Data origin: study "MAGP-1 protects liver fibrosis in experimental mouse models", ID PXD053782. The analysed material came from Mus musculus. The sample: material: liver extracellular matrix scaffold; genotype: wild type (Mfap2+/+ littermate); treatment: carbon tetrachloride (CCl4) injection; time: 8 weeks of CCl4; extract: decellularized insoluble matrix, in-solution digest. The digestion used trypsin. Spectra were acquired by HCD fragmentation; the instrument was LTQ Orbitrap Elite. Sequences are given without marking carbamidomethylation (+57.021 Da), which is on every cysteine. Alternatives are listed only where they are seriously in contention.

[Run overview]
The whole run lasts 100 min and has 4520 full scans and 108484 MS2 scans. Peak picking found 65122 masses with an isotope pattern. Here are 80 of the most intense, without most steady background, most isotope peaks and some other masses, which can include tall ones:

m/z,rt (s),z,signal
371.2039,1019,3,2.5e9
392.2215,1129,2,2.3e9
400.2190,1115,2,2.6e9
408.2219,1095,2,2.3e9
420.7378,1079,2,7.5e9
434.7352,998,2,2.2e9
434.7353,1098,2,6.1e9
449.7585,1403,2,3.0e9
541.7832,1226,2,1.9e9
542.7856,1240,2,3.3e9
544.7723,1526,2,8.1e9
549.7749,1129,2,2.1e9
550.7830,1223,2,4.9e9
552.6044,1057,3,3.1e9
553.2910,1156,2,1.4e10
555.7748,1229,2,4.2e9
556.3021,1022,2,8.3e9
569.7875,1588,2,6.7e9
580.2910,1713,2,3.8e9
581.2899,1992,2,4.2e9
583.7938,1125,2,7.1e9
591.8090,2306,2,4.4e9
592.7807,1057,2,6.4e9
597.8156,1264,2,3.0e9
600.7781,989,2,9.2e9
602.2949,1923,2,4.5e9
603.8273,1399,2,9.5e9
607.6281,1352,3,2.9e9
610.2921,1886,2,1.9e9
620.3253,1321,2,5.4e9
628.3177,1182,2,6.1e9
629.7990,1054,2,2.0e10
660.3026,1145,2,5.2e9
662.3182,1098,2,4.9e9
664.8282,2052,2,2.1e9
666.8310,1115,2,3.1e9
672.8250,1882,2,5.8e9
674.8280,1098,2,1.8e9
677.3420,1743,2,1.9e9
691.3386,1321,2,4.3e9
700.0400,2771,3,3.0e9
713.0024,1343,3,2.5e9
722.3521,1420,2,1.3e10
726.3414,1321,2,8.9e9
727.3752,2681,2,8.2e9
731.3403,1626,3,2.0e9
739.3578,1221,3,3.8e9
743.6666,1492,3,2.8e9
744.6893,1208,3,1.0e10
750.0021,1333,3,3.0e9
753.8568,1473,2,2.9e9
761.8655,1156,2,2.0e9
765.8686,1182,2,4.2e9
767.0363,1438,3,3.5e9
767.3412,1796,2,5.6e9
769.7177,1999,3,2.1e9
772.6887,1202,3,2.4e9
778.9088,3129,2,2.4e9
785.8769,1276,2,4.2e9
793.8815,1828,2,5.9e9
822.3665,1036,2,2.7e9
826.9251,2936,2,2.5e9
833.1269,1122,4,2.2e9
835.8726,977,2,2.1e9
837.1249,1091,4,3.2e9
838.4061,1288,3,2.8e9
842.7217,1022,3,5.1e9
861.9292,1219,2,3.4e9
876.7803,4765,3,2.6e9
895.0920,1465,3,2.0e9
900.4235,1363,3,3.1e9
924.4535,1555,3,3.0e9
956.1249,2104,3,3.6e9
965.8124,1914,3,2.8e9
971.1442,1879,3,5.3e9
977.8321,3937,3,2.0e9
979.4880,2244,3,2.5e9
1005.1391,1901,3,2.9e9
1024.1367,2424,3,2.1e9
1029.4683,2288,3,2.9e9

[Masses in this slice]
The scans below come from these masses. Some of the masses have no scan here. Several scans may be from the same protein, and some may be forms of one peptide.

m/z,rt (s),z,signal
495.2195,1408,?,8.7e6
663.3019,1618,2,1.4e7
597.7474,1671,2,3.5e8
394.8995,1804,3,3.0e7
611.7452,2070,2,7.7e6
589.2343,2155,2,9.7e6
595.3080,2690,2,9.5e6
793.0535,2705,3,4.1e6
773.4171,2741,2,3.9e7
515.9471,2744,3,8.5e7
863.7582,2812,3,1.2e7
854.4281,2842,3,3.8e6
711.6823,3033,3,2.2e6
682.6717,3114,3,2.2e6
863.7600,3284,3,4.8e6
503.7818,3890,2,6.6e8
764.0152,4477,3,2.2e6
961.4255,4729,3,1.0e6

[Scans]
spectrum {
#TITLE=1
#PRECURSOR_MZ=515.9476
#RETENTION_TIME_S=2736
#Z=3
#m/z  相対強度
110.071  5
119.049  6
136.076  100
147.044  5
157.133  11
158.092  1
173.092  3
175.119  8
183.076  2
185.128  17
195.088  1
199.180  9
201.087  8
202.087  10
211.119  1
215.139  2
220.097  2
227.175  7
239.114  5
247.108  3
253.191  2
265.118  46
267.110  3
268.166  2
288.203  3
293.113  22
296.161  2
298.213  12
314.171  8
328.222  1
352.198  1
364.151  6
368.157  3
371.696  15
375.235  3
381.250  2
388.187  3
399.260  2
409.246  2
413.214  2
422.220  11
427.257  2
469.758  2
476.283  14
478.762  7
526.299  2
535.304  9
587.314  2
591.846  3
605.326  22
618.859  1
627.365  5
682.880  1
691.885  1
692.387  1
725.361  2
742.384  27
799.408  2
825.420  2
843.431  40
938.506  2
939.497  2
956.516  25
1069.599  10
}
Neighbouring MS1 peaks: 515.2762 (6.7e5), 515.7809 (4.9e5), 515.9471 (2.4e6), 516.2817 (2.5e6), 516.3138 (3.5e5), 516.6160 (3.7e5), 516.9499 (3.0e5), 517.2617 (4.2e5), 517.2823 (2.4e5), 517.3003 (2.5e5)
Plausible peptides:
1. YEALLLTHETSIR (0.99)
Source protein: Fibrinogen gamma chain (Fgg, Q8VCM7)
Ion assignments: 110.071 (H immonium); 136.076 (Y immonium); 157.133 (int. AL-CO); 158.092 (y1-NH3); 173.092 (int. EA-CO); 175.119 (y1); 183.076 (int. EA-H2O); 185.128 (int. AL); 199.180 (int. LL-CO); 201.087 (int. EA); 211.119 (int. TH-CO); 215.139 (int. LT); 227.175 (int. LL); 239.114 (int. TH); 265.118 (a2); 267.110 (int. HE); 288.203 (y2); 293.113 (b2); 296.161 (int. EAL-H2O); 298.213 (int. ALL); 314.171 (int. EAL); 328.222 (int. LLT); 352.198 (int. LTH); 364.151 (b3); 368.157 (int. THE); 371.696 (y6 2+); 375.235 (y3); 413.214 (y7-H2O 2+); 422.220 (y7 2+); 427.257 (int. EALL); 469.758 (y8-H2O 2+); 476.283 (y4); 478.762 (y8 2+); 526.299 (y9-H2O 2+); 535.304 (y9 2+); 587.314 (y5-H2O); 591.846 (y10 2+); 605.326 (y5); 627.365 (y11 2+); 682.880 (y12-H2O 2+); 691.885 (y12 2+); 692.387 (y12 2+ iso1); 725.361 (y6-NH3); 742.384 (y6); 825.420 (y7-H2O); 843.431 (y7); 938.506 (y8-H2O); 939.497 (y8-NH3); 956.516 (y8); 1069.599 (y9)

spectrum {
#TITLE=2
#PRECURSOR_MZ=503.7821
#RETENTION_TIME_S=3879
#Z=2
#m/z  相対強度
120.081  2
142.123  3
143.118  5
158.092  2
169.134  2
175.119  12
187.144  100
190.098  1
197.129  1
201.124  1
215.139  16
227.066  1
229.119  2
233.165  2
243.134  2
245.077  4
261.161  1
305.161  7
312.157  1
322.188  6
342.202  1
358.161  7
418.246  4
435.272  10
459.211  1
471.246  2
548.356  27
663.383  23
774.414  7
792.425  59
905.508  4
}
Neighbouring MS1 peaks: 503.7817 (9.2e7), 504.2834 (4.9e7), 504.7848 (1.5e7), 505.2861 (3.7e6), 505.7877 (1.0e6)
Plausible peptides:
1. TLEDILFR (0.99)
Source protein: Fibrinogen gamma chain (Fgg, Q8VCM7)
Ion assignments: 120.081 (F immonium); 158.092 (y1-NH3); 175.119 (y1); 187.144 (a2); 197.129 (b2-H2O); 201.124 (int. DI-CO); 215.139 (b2); 227.066 (int. ED-H2O); 229.119 (int. DI); 233.165 (int. LF-CO); 243.134 (int. LE); 245.077 (int. ED); 261.161 (int. LF); 305.161 (y2-NH3); 322.188 (y2); 342.202 (int. DIL); 358.161 (int. LED); 418.246 (y3-NH3); 435.272 (y3); 459.211 (b4); 471.246 (int. LEDI); 548.356 (y4); 663.383 (y5); 774.414 (y6-H2O); 792.425 (y6); 905.508 (y7)

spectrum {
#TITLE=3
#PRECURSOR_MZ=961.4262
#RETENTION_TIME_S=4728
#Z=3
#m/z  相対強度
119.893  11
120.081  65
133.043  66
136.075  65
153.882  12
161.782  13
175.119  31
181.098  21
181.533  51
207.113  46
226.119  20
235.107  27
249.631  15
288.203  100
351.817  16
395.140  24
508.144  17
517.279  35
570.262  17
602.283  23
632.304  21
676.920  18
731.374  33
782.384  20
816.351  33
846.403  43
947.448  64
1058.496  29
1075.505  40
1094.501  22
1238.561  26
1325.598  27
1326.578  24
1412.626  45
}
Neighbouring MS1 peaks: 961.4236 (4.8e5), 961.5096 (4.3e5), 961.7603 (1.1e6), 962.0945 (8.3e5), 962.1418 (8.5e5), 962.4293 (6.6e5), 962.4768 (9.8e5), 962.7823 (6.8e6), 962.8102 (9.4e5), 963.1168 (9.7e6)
Plausible peptides:
1. SFCPTTCGIADFLSSYQTDVDNDLR (0.99)
Source protein: Fibrinogen gamma chain (Fgg, Q8VCM7)
Ion assignments: 120.081 (F immonium); 133.043 (C(cam) immonium); 136.075 (Y immonium); 175.119 (y1); 207.113 (a2); 235.107 (b2); 288.203 (y2); 395.140 (b3); 517.279 (y4); 632.304 (y5); 731.374 (y6); 846.403 (y7); 947.448 (y8); 1058.496 (y9-NH3); 1075.505 (y9); 1238.561 (y10); 1325.598 (y11); 1412.626 (y12)

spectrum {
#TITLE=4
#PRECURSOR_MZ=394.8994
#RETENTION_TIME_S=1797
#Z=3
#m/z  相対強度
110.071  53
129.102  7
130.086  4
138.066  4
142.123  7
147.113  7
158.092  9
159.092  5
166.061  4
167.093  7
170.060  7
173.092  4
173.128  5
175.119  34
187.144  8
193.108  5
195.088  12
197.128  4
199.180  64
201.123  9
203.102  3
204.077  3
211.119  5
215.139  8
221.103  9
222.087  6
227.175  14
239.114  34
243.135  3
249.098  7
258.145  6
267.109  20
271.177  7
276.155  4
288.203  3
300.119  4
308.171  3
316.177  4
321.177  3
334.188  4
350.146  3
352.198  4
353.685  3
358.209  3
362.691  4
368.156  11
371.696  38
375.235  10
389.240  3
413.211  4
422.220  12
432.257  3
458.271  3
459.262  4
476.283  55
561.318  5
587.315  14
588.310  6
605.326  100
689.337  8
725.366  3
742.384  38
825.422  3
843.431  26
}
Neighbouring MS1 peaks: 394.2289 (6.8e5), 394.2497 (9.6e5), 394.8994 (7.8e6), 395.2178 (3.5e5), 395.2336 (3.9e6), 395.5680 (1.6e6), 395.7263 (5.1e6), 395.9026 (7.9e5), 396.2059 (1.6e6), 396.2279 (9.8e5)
Relative to scan 1, this peptide measures about 363.14 Da lighter. The peaks in common include that scan's y2, y3, y4, y5, y6, y6 2+, y7 and y7 2+.
Plausible peptides:
1. LLLTHETSIR (0.99)
Source protein: Fibrinogen gamma chain (Fgg, Q8VCM7)
Ion assignments: 110.071 (H immonium); 158.092 (y1-NH3); 173.128 (int. SI-CO); 175.119 (y1); 187.144 (int. LT-CO); 197.128 (int. LT-H2O); 199.180 (a2); 201.123 (int. SI); 211.119 (int. TH-CO); 215.139 (int. LT); 221.103 (int. TH-H2O); 227.175 (b2); 239.114 (int. TH); 249.098 (int. HE-H2O); 267.109 (int. HE); 271.177 (y2-NH3); 288.203 (y2); 334.188 (int. LTH-H2O); 350.146 (int. THE-H2O); 352.198 (int. LTH); 358.209 (y3-NH3); 362.691 (y6-H2O 2+); 368.156 (int. THE); 371.696 (y6 2+); 375.235 (y3); 413.211 (y7-H2O 2+); 422.220 (y7 2+); 458.271 (y4-H2O); 476.283 (y4); 587.315 (y5-H2O); 605.326 (y5); 742.384 (y6); 825.422 (y7-H2O); 843.431 (y7)

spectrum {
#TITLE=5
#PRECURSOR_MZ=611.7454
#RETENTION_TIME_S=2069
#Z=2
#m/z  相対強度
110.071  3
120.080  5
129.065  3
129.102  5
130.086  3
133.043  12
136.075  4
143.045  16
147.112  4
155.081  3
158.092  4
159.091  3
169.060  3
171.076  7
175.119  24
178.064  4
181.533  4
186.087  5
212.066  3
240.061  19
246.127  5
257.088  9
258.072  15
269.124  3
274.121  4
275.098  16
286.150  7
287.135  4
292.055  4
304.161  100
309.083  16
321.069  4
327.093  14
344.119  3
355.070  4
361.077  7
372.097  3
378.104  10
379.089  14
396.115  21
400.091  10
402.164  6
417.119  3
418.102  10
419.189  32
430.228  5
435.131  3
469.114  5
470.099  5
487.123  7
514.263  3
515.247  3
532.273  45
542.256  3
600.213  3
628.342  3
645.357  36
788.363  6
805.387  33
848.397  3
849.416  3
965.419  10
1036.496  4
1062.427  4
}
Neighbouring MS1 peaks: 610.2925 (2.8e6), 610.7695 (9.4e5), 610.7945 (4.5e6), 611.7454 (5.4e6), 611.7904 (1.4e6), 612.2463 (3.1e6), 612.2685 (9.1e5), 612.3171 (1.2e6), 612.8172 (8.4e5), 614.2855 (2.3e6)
Plausible peptides:
1. (fo)-DNCCILDER (0.90)
Source protein: Fibrinogen gamma chain (Fgg, Q8VCM7)
Ion assignments: 133.043 (C(cam) immonium); 158.092 (y1-NH3); 175.119 (y1); 240.061 (b2-H2O); 246.127 (int. CI-CO); 258.072 (b2); 274.121 (int. CI); 286.150 (y2-H2O); 287.135 (y2-NH3); 304.161 (y2); 321.069 (int. CC); 400.091 (b3-H2O); 402.164 (y3-NH3); 418.102 (b3); 419.189 (y3); 514.263 (y4-H2O); 515.247 (y4-NH3); 532.273 (y4); 645.357 (y5); 788.363 (y6-NH3); 805.387 (y6); 965.419 (y7); 1062.427 (y8-NH3)

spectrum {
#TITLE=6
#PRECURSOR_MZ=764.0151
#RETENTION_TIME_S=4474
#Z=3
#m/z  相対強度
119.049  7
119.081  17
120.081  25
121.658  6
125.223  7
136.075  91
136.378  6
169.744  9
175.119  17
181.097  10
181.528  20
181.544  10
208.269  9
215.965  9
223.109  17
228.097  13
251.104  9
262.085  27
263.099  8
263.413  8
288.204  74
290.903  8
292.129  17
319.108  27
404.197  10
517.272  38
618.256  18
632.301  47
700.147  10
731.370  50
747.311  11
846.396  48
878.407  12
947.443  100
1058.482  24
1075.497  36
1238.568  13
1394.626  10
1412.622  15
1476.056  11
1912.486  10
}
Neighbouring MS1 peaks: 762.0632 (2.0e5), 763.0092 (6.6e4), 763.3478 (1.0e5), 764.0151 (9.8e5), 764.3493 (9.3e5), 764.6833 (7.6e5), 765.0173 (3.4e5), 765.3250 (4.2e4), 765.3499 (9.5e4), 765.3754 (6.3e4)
Against scan 3, this peptide measures about 592.23 Da lighter. The peaks in common include scan 3's y4, y5, y6, y7, y8, y9, y10 and y12.
Plausible peptides:
1. TCGIADFLSSYQTDVDNDLR (0.99)
Source protein: Fibrinogen gamma chain (Fgg, Q8VCM7)
Ion assignments: 120.081 (F immonium); 136.075 (Y immonium); 175.119 (y1); 223.109 (int. SY-CO); 251.104 (int. SY); 262.085 (b2); 288.204 (y2); 292.129 (int. YQ); 319.108 (b3); 517.272 (y4); 618.256 (b6); 632.301 (y5); 731.370 (y6); 747.311 (b7-H2O); 846.396 (y7); 878.407 (b8); 947.443 (y8); 1058.482 (y9-NH3); 1075.497 (y9); 1238.568 (y10); 1394.626 (y12-H2O); 1412.622 (y12)

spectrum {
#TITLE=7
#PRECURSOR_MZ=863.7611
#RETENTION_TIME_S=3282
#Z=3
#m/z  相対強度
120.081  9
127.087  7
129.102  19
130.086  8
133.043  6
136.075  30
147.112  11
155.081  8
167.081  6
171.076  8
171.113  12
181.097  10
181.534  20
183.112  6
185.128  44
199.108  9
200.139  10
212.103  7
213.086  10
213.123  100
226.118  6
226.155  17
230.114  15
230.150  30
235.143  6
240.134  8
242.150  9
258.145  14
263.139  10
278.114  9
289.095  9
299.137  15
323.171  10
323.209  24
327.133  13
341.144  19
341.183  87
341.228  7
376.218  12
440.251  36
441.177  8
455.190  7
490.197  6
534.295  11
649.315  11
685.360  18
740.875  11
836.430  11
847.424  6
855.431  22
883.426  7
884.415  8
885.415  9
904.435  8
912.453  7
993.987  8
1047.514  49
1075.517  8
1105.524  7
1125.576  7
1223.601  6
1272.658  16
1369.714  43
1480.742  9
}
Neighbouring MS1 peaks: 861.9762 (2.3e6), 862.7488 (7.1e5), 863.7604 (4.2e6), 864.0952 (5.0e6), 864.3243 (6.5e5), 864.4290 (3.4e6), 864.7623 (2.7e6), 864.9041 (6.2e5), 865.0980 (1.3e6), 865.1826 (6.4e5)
Plausible peptides:
1. (fo)-AIQVYYNPDQPPKPGMIDSATQK (0.85)
Source protein: Fibrinogen gamma chain (Fgg, Q8VCM7)
Ion assignments: 127.087 (int. PG-CO); 129.102 (y1-H2O); 130.086 (y1-NH3); 136.075 (Y immonium); 147.112 (y1); 155.081 (int. PG); 185.128 (a2); 212.103 (int. NP); 213.086 (int. PD); 213.123 (b2); 226.118 (int. QP); 226.155 (int. PK); 230.114 (int. TQ); 235.143 (int. VY-CO); 242.150 (int. IQ); 258.145 (y2-NH3); 263.139 (int. VY); 278.114 (int. YN); 299.137 (int. YY-CO); 323.171 (b3-H2O); 323.209 (int. PPK); 327.133 (int. YY); 341.144 (int. PDQ); 341.183 (b3); 376.218 (y3); 440.251 (b4); 441.177 (int. YYN); 455.190 (int. NPDQ); 490.197 (int. YNPD); 534.295 (y5); 649.315 (y6); 685.360 (y13 2+); 740.875 (y14-NH3 2+); 855.431 (y16 2+); 912.453 (y17 2+); 993.987 (y18 2+); 1047.514 (y10); 1075.517 (y19 2+); 1272.658 (y12); 1369.714 (y13); 1480.742 (y14-NH3)

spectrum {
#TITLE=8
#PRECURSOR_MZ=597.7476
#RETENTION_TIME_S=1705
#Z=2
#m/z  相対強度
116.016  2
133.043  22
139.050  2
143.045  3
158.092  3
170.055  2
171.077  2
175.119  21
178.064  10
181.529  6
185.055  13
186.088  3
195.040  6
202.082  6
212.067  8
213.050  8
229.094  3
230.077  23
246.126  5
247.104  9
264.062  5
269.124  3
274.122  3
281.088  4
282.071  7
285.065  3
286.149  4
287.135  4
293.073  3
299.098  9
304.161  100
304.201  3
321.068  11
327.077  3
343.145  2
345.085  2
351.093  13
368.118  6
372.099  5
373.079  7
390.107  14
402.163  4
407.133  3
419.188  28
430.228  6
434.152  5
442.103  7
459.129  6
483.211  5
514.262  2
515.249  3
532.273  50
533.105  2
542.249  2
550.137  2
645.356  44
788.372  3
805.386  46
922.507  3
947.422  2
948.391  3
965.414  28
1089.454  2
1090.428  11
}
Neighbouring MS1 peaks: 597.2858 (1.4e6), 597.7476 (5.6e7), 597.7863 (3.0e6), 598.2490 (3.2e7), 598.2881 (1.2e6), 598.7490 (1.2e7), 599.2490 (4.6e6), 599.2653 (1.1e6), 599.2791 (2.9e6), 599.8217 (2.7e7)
Relative to scan 5, this peptide measures about 28.00 Da lighter. The peaks in common include scan 5's y1, y2, y3, y4, y5, y6 and y7. Shifted by that mass: that scan's b2 to 230.077, b3 to 390.107.
Plausible peptides:
1. DNCCILDER (0.99)
Source protein: Fibrinogen gamma chain (Fgg, Q8VCM7)
Ion assignments: 133.043 (C(cam) immonium); 158.092 (y1-NH3); 175.119 (y1); 202.082 (a2); 212.067 (b2-H2O); 213.050 (b2-NH3); 230.077 (b2); 246.126 (int. CI-CO); 274.122 (int. CI); 286.149 (y2-H2O); 287.135 (y2-NH3); 293.073 (int. CC-CO); 304.161 (y2); 321.068 (int. CC); 372.099 (b3-H2O); 373.079 (b3-NH3); 390.107 (b3); 402.163 (y3-NH3); 419.188 (y3); 434.152 (int. CCI); 483.211 (y7 2+); 514.262 (y4-H2O); 515.249 (y4-NH3); 532.273 (y4); 550.137 (b4); 645.356 (y5); 805.386 (y6); 948.391 (y7-NH3); 965.414 (y7)

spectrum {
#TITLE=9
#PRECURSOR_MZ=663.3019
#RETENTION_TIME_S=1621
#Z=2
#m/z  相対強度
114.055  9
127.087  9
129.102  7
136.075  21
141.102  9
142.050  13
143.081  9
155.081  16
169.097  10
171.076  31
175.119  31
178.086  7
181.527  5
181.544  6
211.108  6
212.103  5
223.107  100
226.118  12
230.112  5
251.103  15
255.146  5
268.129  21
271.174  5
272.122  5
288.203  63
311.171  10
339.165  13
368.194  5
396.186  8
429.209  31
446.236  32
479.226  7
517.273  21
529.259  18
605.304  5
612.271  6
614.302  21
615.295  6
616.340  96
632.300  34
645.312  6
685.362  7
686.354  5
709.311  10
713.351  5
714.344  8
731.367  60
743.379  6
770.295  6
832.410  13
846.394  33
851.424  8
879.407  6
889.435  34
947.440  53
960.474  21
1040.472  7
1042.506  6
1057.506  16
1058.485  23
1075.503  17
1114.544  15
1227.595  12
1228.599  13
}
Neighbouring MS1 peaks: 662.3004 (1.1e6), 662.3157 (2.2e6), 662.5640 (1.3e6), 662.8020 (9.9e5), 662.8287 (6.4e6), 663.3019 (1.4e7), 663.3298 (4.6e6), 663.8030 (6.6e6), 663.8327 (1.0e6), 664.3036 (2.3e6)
Against scan 6, this peptide measures about 964.43 Da lighter. The peaks in common include scan 6's y1, y2, y4, y5, y6, y7, y8 and y9.
Plausible peptides:
1. SYQTDVDNDLR (0.99)
Source protein: Fibrinogen gamma chain (Fgg, Q8VCM7)
Ion assignments: 136.075 (Y immonium); 175.119 (y1); 212.103 (int. QT-H2O); 223.107 (a2); 230.112 (int. QT); 251.103 (b2); 271.174 (y2-NH3); 288.203 (y2); 517.273 (y4); 632.300 (y5); 713.351 (y6-H2O); 714.344 (y6-NH3); 731.367 (y6); 846.394 (y7); 947.440 (y8); 1075.503 (y9)

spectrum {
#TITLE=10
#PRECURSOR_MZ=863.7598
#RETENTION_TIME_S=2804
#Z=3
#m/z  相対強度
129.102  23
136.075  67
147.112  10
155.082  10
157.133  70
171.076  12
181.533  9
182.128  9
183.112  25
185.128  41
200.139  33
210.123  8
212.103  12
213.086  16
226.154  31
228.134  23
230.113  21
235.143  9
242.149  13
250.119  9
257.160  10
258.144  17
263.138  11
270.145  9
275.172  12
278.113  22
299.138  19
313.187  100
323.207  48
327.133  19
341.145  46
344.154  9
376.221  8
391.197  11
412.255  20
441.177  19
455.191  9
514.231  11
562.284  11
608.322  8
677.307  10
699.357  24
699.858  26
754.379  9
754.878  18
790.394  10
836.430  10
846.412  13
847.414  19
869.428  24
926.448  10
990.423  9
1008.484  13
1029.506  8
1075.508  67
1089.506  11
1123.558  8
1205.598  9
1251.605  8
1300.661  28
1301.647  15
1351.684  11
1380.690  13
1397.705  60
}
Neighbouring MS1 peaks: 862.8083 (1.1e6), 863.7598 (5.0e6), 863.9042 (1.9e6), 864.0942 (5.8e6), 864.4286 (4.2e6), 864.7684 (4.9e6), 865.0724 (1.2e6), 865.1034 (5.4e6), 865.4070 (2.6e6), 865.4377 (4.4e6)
Plausible peptides:
1. AIQVYYNPDQPPKPGMIDS(fo)ATQK (0.85)
Source protein: Fibrinogen gamma chain (Fgg, Q8VCM7)
Ion assignments: 129.102 (y1-H2O); 136.075 (Y immonium); 147.112 (y1); 155.082 (int. PG); 157.133 (a2); 185.128 (b2); 200.139 (int. QV-CO); 212.103 (int. NP); 213.086 (int. PD); 226.154 (int. PK); 228.134 (int. QV); 230.113 (int. TQ); 235.143 (int. VY-CO); 242.149 (int. IQ); 250.119 (int. YN-CO); 257.160 (y2-H2O); 258.144 (y2-NH3); 263.138 (int. VY); 275.172 (y2); 278.113 (int. YN); 299.138 (int. YY-CO); 313.187 (b3); 323.207 (int. PPK); 327.133 (int. YY); 341.145 (int. PDQ); 376.221 (y3); 391.197 (int. QVY); 412.255 (b4); 441.177 (int. YYN); 455.191 (int. NPDQ); 514.231 (int. PGMID); 562.284 (y5); 608.322 (int. PPKPGM); 677.307 (y6); 699.357 (y13 2+); 699.858 (y13 2+ iso1); 754.379 (y14-H2O 2+); 754.878 (y14-NH3 2+); 790.394 (y7); 869.428 (y16 2+); 926.448 (y17 2+); 1075.508 (y10); 1089.506 (y19 2+); 1300.661 (y12); 1380.690 (y13-NH3); 1397.705 (y13)

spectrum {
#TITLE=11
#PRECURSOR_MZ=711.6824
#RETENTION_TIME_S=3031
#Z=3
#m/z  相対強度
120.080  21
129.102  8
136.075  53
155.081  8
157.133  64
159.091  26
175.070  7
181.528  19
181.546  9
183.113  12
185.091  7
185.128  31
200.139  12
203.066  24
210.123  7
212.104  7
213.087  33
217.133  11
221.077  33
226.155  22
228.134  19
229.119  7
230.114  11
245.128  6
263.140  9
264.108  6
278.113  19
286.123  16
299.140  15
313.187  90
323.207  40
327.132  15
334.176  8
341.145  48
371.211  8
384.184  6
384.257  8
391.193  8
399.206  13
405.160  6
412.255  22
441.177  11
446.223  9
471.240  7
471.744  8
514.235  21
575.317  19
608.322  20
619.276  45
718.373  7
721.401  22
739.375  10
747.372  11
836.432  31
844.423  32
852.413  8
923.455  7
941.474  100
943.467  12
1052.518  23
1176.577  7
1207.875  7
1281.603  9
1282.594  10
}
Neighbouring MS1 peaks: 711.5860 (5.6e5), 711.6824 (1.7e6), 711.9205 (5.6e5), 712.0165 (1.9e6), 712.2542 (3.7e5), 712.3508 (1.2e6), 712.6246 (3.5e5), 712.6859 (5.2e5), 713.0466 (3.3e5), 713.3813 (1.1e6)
Compared with scan 10, the neutral mass is about 456.23 Da lighter. The peaks in common include that scan's b2, b3 and b4. Shifted by that mass, divided by the ion's charge: scan 10's y6 to 221.077 (y2 here), y10 to 619.276 (y6 here), y12 to 844.423 (y8 here), y13 to 941.474 (y9 here), y13 2+ to 471.240 (y9 2+ here).
Plausible peptides:
1. AIQVYYNPDQPPKPGMIDS (0.99)
Source protein: Fibrinogen gamma chain (Fgg, Q8VCM7)
Ion assignments: 136.075 (Y immonium); 155.081 (int. PG); 157.133 (a2); 185.091 (int. PD-CO); 185.128 (b2); 200.139 (int. QV-CO); 203.066 (y2-H2O); 212.104 (int. NP); 213.087 (int. PD); 221.077 (y2); 226.155 (int. PK); 228.134 (int. QV); 229.119 (int. ID); 263.140 (int. VY); 278.113 (int. YN); 286.123 (int. PGM); 299.140 (int. YY-CO); 313.187 (b3); 323.207 (int. PPK); 327.132 (int. YY); 341.145 (int. PDQ); 384.257 (a4); 399.206 (int. PGMI); 412.255 (b4); 441.177 (int. YYN); 471.240 (y9 2+); 471.744 (y9 2+ iso1); 514.235 (int. PGMID); 575.317 (b5); 608.322 (int. PPKPGM); 619.276 (y6); 747.372 (y7); 844.423 (y8); 923.455 (y9-H2O); 941.474 (y9); 1052.518 (y10-NH3); 1281.603 (y12)

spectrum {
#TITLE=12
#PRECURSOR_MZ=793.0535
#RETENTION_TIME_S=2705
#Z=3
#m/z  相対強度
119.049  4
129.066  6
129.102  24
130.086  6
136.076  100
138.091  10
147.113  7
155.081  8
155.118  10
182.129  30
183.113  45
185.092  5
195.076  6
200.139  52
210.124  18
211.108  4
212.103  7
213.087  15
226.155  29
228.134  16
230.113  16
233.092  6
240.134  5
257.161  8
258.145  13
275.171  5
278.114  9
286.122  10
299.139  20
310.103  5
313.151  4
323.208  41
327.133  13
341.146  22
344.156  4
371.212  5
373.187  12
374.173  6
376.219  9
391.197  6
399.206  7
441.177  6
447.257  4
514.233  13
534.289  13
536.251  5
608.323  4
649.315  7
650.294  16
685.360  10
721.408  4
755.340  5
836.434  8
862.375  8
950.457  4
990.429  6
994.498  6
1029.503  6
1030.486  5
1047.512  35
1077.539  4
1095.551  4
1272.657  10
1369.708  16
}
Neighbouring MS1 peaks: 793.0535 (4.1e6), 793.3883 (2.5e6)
Against scan 10, this peptide measures about 212.12 Da lighter. The peaks in common include scan 10's y1, y2 and y3.
Plausible peptides:
1. QVYYNPDQPPKPGMIDSATQK (0.99)
Source protein: Fibrinogen gamma chain (Fgg, Q8VCM7)
Ion assignments: 129.102 (y1-H2O); 130.086 (y1-NH3); 136.076 (Y immonium); 138.091 (y2 2+); 147.113 (y1); 155.081 (int. PG); 185.092 (int. PD-CO); 200.139 (a2); 210.124 (b2-H2O); 211.108 (b2-NH3); 212.103 (int. NP); 213.087 (int. PD); 226.155 (int. PK); 228.134 (b2); 230.113 (int. TQ); 257.161 (y2-H2O); 258.145 (y2-NH3); 275.171 (y2); 278.114 (int. YN); 286.122 (int. PGM); 299.139 (int. YY-CO); 323.208 (int. PPK); 327.133 (int. YY); 341.146 (int. PDQ); 373.187 (b3-H2O); 374.173 (b3-NH3); 376.219 (y3); 391.197 (b3); 399.206 (int. PGMI); 441.177 (int. YYN); 447.257 (y4); 514.233 (int. PGMID); 534.289 (y5); 536.251 (b4-H2O); 608.323 (int. PPKPGM); 649.315 (y6); 650.294 (b5-H2O); 685.360 (y13 2+); 862.375 (b7-H2O); 950.457 (y9); 990.429 (b8-H2O); 1029.503 (y10-H2O); 1030.486 (y10-NH3); 1047.512 (y10); 1272.657 (y12); 1369.708 (y13)

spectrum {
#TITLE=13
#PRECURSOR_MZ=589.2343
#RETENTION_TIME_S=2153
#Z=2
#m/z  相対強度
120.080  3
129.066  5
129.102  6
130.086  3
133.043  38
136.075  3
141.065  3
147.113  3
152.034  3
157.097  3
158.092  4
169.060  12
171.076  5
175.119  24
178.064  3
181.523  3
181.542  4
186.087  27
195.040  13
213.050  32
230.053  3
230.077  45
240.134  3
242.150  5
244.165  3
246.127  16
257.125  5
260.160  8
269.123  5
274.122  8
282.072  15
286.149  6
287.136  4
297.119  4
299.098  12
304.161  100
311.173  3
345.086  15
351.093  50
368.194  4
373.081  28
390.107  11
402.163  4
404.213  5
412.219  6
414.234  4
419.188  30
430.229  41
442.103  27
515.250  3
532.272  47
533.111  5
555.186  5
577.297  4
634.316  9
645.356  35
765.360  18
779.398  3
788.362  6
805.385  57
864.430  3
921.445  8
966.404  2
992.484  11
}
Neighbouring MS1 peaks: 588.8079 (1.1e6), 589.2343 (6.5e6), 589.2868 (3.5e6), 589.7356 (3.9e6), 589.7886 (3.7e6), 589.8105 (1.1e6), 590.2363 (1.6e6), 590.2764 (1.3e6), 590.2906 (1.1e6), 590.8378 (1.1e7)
Compared with scan 8, this peptide measures about 17.03 Da lighter. Recurring here: that scan's y1, y2, y3, y4, y5 and y6. Moved by the same mass: that scan's b2 to 213.050, b3 to 373.081, b4 to 533.111.
Plausible peptides:
1. DN(-nh3)CCILDER (0.75)
Source protein: Fibrinogen gamma chain (Fgg, Q8VCM7), if the peptide is right
Ion assignments: 133.043 (C(cam) immonium); 158.092 (y1-NH3); 175.119 (y1); 195.040 (b2-H2O); 213.050 (b2); 246.127 (int. CI-CO); 274.122 (int. CI); 286.149 (y2-H2O); 287.136 (y2-NH3); 304.161 (y2); 345.086 (a3); 373.081 (b3); 402.163 (y3-NH3); 419.188 (y3); 515.250 (y4-NH3); 532.272 (y4); 533.111 (b4); 645.356 (y5); 788.362 (y6-NH3); 805.385 (y6)

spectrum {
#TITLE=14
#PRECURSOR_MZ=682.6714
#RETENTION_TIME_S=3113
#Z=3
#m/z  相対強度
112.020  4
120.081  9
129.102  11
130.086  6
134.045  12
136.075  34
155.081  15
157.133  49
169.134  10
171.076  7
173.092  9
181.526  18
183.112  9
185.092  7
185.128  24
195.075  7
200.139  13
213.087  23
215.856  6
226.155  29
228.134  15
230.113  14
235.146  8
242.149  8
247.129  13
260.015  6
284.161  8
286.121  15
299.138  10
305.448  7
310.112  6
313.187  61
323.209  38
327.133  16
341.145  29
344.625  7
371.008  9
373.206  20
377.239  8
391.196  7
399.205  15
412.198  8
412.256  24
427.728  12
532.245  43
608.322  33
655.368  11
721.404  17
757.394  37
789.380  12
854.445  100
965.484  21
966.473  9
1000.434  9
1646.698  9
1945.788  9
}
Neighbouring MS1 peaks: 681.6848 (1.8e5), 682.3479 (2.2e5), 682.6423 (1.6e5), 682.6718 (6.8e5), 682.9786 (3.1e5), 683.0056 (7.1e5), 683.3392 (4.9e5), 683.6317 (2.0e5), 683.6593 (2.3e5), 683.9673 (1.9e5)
Relative to scan 11, the neutral mass is about 87.03 Da lighter. Shared peaks include that scan's b2, b3 and b4. Shifted by that mass, divided by the ion's charge: that scan's y2 to 134.045 (y1 here), y6 to 532.245 (y5 here), y8 to 757.394 (y7 here), y9 to 854.445 (y8 here), y9 2+ to 427.728 (y8 2+ here).
Plausible peptides:
1. AIQVYYNPDQPPKPGMID (0.90)
Source protein: Fibrinogen gamma chain (Fgg, Q8VCM7)
Ion assignments: 134.045 (y1); 136.075 (Y immonium); 155.081 (int. PG); 157.133 (a2); 185.092 (int. PD-CO); 185.128 (b2); 200.139 (int. QV-CO); 213.087 (int. PD); 226.155 (int. PK); 228.134 (int. QV); 242.149 (int. IQ); 247.129 (y2); 286.121 (int. PGM); 299.138 (int. YY-CO); 313.187 (b3); 323.209 (int. PPK); 327.133 (int. YY); 341.145 (int. PDQ); 391.196 (int. QVY); 399.205 (int. PGMI); 412.256 (b4); 427.728 (y8 2+); 532.245 (y5); 608.322 (int. PPKPGM); 757.394 (y7); 854.445 (y8); 965.484 (y9-NH3)

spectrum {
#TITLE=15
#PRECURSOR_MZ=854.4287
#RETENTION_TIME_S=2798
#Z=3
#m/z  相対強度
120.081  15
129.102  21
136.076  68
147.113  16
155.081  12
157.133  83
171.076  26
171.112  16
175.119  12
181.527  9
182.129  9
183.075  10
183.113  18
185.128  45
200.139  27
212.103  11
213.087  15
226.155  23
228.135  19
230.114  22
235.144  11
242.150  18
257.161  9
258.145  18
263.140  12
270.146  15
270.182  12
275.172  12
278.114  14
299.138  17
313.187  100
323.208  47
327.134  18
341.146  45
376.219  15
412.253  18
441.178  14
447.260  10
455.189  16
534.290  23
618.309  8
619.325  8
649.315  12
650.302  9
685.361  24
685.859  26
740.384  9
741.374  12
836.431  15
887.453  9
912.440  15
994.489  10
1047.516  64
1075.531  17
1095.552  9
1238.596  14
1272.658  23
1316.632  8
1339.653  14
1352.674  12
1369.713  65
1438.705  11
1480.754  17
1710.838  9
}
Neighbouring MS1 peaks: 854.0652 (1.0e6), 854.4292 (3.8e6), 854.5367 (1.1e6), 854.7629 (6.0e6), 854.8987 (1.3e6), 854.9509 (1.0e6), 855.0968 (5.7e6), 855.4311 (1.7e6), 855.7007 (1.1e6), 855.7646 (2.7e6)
Compared with scan 10, this peptide measures about 27.99 Da lighter. Recurring here: scan 10's b2, b3, b4, y1, y2 and y3. Moved by the same mass: that scan's y5 to 534.290, y6 to 649.315, y10 to 1047.516, y12 to 1272.658, y13 to 1369.713.
Plausible peptides:
1. AIQVYYNPDQPPKPGMIDSATQK (0.99)
Source protein: Fibrinogen gamma chain (Fgg, Q8VCM7)
Ion assignments: 129.102 (y1-H2O); 136.076 (Y immonium); 147.113 (y1); 155.081 (int. PG); 157.133 (a2); 185.128 (b2); 200.139 (int. QV-CO); 212.103 (int. NP); 213.087 (int. PD); 226.155 (int. PK); 228.135 (int. QV); 230.114 (int. TQ); 235.144 (int. VY-CO); 242.150 (int. IQ); 257.161 (y2-H2O); 258.145 (y2-NH3); 263.140 (int. VY); 275.172 (y2); 278.114 (int. YN); 299.138 (int. YY-CO); 313.187 (b3); 323.208 (int. PPK); 327.134 (int. YY); 341.146 (int. PDQ); 376.219 (y3); 412.253 (b4); 441.178 (int. YYN); 447.260 (y4); 455.189 (int. NPDQ); 534.290 (y5); 649.315 (y6); 685.361 (y13 2+); 685.859 (y13 2+ iso1); 740.384 (y14-H2O 2+); 1047.516 (y10); 1272.658 (y12); 1352.674 (y13-NH3); 1369.713 (y13); 1480.754 (y14-NH3)

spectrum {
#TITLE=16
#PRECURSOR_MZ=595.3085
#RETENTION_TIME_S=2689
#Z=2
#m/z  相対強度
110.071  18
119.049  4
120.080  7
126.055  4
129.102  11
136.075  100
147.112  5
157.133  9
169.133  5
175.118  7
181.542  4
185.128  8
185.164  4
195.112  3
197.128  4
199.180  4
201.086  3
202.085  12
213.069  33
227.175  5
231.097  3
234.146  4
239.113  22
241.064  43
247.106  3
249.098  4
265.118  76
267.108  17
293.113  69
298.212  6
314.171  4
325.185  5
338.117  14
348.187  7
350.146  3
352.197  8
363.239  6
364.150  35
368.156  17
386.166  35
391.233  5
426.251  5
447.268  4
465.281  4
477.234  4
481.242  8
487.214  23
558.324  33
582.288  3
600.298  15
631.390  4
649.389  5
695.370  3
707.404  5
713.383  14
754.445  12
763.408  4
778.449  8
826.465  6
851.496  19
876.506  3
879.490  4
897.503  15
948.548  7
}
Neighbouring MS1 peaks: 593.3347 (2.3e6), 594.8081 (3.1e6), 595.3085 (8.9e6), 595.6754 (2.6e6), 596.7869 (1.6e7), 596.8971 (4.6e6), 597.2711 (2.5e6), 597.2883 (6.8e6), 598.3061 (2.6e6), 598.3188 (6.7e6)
Against scan 1, this peptide measures about 356.22 Da lighter. Shared peaks include scan 1's b2 and b3. Shifted by that mass: scan 1's y6 to 386.166 (y3 here), y7 to 487.214 (y4 here), y8 to 600.298 (y5 here), y9 to 713.383 (y6 here).
Plausible peptides:
1. YEALLLTHET (0.99)
Source protein: Fibrinogen gamma chain (Fgg, Q8VCM7)
Ion assignments: 110.071 (H immonium); 136.075 (Y immonium); 157.133 (int. AL-CO); 185.128 (int. AL); 199.180 (int. LL-CO); 201.086 (int. EA); 227.175 (int. LL); 231.097 (y2-H2O); 239.113 (int. TH); 249.098 (int. HE-H2O); 265.118 (a2); 267.108 (int. HE); 293.113 (b2); 298.212 (int. ALL); 314.171 (int. EAL); 348.187 (y6-H2O 2+); 352.197 (int. LTH); 364.150 (b3); 368.156 (y3-H2O); 386.166 (y3); 465.281 (int. LLTH); 477.234 (b4); 481.242 (int. LTHE); 487.214 (y4); 582.288 (y5-H2O); 600.298 (y5); 695.370 (y6-H2O); 713.383 (y6); 826.465 (y7); 879.490 (y8-H2O); 897.503 (y8)

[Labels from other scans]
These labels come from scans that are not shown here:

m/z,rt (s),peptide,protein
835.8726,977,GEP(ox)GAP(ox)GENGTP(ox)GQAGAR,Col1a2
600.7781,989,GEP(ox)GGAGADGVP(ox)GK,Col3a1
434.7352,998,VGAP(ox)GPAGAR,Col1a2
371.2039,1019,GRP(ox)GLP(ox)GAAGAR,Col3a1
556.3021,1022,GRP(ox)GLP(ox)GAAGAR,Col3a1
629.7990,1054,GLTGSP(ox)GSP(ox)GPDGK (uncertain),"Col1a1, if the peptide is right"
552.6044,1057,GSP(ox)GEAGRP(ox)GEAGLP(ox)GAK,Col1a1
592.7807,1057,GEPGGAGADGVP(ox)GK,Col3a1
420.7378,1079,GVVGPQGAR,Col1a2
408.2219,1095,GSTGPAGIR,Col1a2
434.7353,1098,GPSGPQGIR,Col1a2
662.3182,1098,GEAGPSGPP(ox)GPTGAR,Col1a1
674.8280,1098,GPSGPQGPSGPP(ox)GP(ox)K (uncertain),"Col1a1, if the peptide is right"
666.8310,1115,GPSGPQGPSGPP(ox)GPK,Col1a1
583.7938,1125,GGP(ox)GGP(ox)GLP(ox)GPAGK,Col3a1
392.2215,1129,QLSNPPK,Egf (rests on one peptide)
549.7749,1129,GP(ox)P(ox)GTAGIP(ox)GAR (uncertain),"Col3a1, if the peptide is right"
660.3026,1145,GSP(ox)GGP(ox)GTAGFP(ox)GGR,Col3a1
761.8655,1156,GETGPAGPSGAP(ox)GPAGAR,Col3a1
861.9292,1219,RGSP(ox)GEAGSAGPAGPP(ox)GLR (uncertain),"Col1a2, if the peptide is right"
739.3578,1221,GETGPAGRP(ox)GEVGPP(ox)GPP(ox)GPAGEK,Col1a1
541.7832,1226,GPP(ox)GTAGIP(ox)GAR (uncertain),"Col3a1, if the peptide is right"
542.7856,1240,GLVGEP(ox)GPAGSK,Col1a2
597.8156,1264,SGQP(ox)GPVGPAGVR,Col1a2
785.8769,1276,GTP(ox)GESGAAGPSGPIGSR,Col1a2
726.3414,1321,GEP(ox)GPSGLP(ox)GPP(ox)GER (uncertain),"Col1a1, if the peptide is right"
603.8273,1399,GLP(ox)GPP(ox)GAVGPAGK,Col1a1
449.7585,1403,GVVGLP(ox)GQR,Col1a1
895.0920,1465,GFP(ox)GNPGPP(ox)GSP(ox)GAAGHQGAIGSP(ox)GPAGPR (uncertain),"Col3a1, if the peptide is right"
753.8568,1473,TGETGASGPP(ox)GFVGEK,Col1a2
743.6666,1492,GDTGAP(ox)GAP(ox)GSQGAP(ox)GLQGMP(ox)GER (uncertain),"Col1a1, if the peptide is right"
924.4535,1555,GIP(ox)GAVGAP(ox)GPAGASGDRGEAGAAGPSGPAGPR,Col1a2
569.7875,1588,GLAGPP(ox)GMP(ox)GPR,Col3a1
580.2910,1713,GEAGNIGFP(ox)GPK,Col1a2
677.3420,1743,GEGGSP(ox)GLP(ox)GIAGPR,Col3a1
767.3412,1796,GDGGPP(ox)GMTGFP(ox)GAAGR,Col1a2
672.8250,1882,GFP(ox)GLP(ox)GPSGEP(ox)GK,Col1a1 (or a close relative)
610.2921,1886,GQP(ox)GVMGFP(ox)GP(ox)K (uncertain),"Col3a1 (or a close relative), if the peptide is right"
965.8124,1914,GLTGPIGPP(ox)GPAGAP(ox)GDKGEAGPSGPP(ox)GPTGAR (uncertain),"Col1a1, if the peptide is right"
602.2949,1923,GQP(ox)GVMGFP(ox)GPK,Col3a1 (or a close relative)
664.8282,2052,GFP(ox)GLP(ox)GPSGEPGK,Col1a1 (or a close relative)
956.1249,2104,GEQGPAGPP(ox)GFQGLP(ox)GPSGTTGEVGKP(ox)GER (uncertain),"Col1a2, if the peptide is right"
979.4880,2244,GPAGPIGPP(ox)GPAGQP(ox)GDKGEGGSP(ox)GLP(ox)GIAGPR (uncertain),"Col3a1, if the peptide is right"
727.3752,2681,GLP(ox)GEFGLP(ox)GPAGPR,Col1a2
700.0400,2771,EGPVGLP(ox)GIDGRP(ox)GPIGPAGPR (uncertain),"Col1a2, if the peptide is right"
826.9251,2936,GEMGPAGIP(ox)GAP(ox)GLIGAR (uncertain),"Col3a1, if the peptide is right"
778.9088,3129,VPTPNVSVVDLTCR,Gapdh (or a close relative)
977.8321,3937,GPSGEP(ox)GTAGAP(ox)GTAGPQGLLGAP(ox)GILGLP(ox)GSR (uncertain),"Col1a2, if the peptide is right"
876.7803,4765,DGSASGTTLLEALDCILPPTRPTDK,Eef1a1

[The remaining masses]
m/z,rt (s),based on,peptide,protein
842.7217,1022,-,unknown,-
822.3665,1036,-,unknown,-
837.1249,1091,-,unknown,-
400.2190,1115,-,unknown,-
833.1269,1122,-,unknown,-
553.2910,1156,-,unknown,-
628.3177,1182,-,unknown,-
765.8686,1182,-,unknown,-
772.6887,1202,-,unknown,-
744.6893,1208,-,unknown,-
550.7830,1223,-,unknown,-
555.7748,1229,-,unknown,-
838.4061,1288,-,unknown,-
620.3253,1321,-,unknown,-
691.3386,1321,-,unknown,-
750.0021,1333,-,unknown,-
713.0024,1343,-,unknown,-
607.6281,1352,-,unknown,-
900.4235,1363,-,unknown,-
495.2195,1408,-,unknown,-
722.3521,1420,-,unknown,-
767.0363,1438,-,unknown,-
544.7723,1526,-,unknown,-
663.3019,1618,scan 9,SYQTDVDNDLR,Fgg
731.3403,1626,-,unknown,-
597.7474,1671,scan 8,DNCCILDER,Fgg
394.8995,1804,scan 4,LLLTHETSIR,Fgg
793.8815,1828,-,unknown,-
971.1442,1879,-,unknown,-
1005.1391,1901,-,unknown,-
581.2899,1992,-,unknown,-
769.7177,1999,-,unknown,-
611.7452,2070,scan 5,(fo)-DNCCILDER,Fgg
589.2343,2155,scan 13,DN(-nh3)CCILDER (uncertain),"Fgg, if the peptide is right"
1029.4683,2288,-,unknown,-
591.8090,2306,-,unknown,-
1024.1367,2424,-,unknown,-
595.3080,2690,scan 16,YEALLLTHET,Fgg
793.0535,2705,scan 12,QVYYNPDQPPKPGMIDSATQK,Fgg
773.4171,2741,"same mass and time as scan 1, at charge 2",YEALLLTHETSIR,Fgg
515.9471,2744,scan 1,YEALLLTHETSIR,Fgg
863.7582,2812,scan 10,AIQVYYNPDQPPKPGMIDS(fo)ATQK,Fgg
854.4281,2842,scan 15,AIQVYYNPDQPPKPGMIDSATQK,Fgg
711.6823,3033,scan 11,AIQVYYNPDQPPKPGMIDS,Fgg
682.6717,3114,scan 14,AIQVYYNPDQPPKPGMID,Fgg
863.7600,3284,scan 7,(fo)-AIQVYYNPDQPPKPGMIDSATQK,Fgg
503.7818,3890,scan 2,TLEDILFR,Fgg
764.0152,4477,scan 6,TCGIADFLSSYQTDVDNDLR,Fgg
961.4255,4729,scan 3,SFCPTTCGIADFLSSYQTDVDNDLR,Fgg

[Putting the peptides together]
- Scans 1, 2, 3, 4, 5, 6, 7, 8, 9, 10, 11, 12, 14, 15 and 16: 12 peptides of Fibrinogen gamma chain (Fgg, Q8VCM7). These scans cover residues 31-39, 42-74, 88-110 and 121-133 of its 436 residues. Scan 13 may belong here too.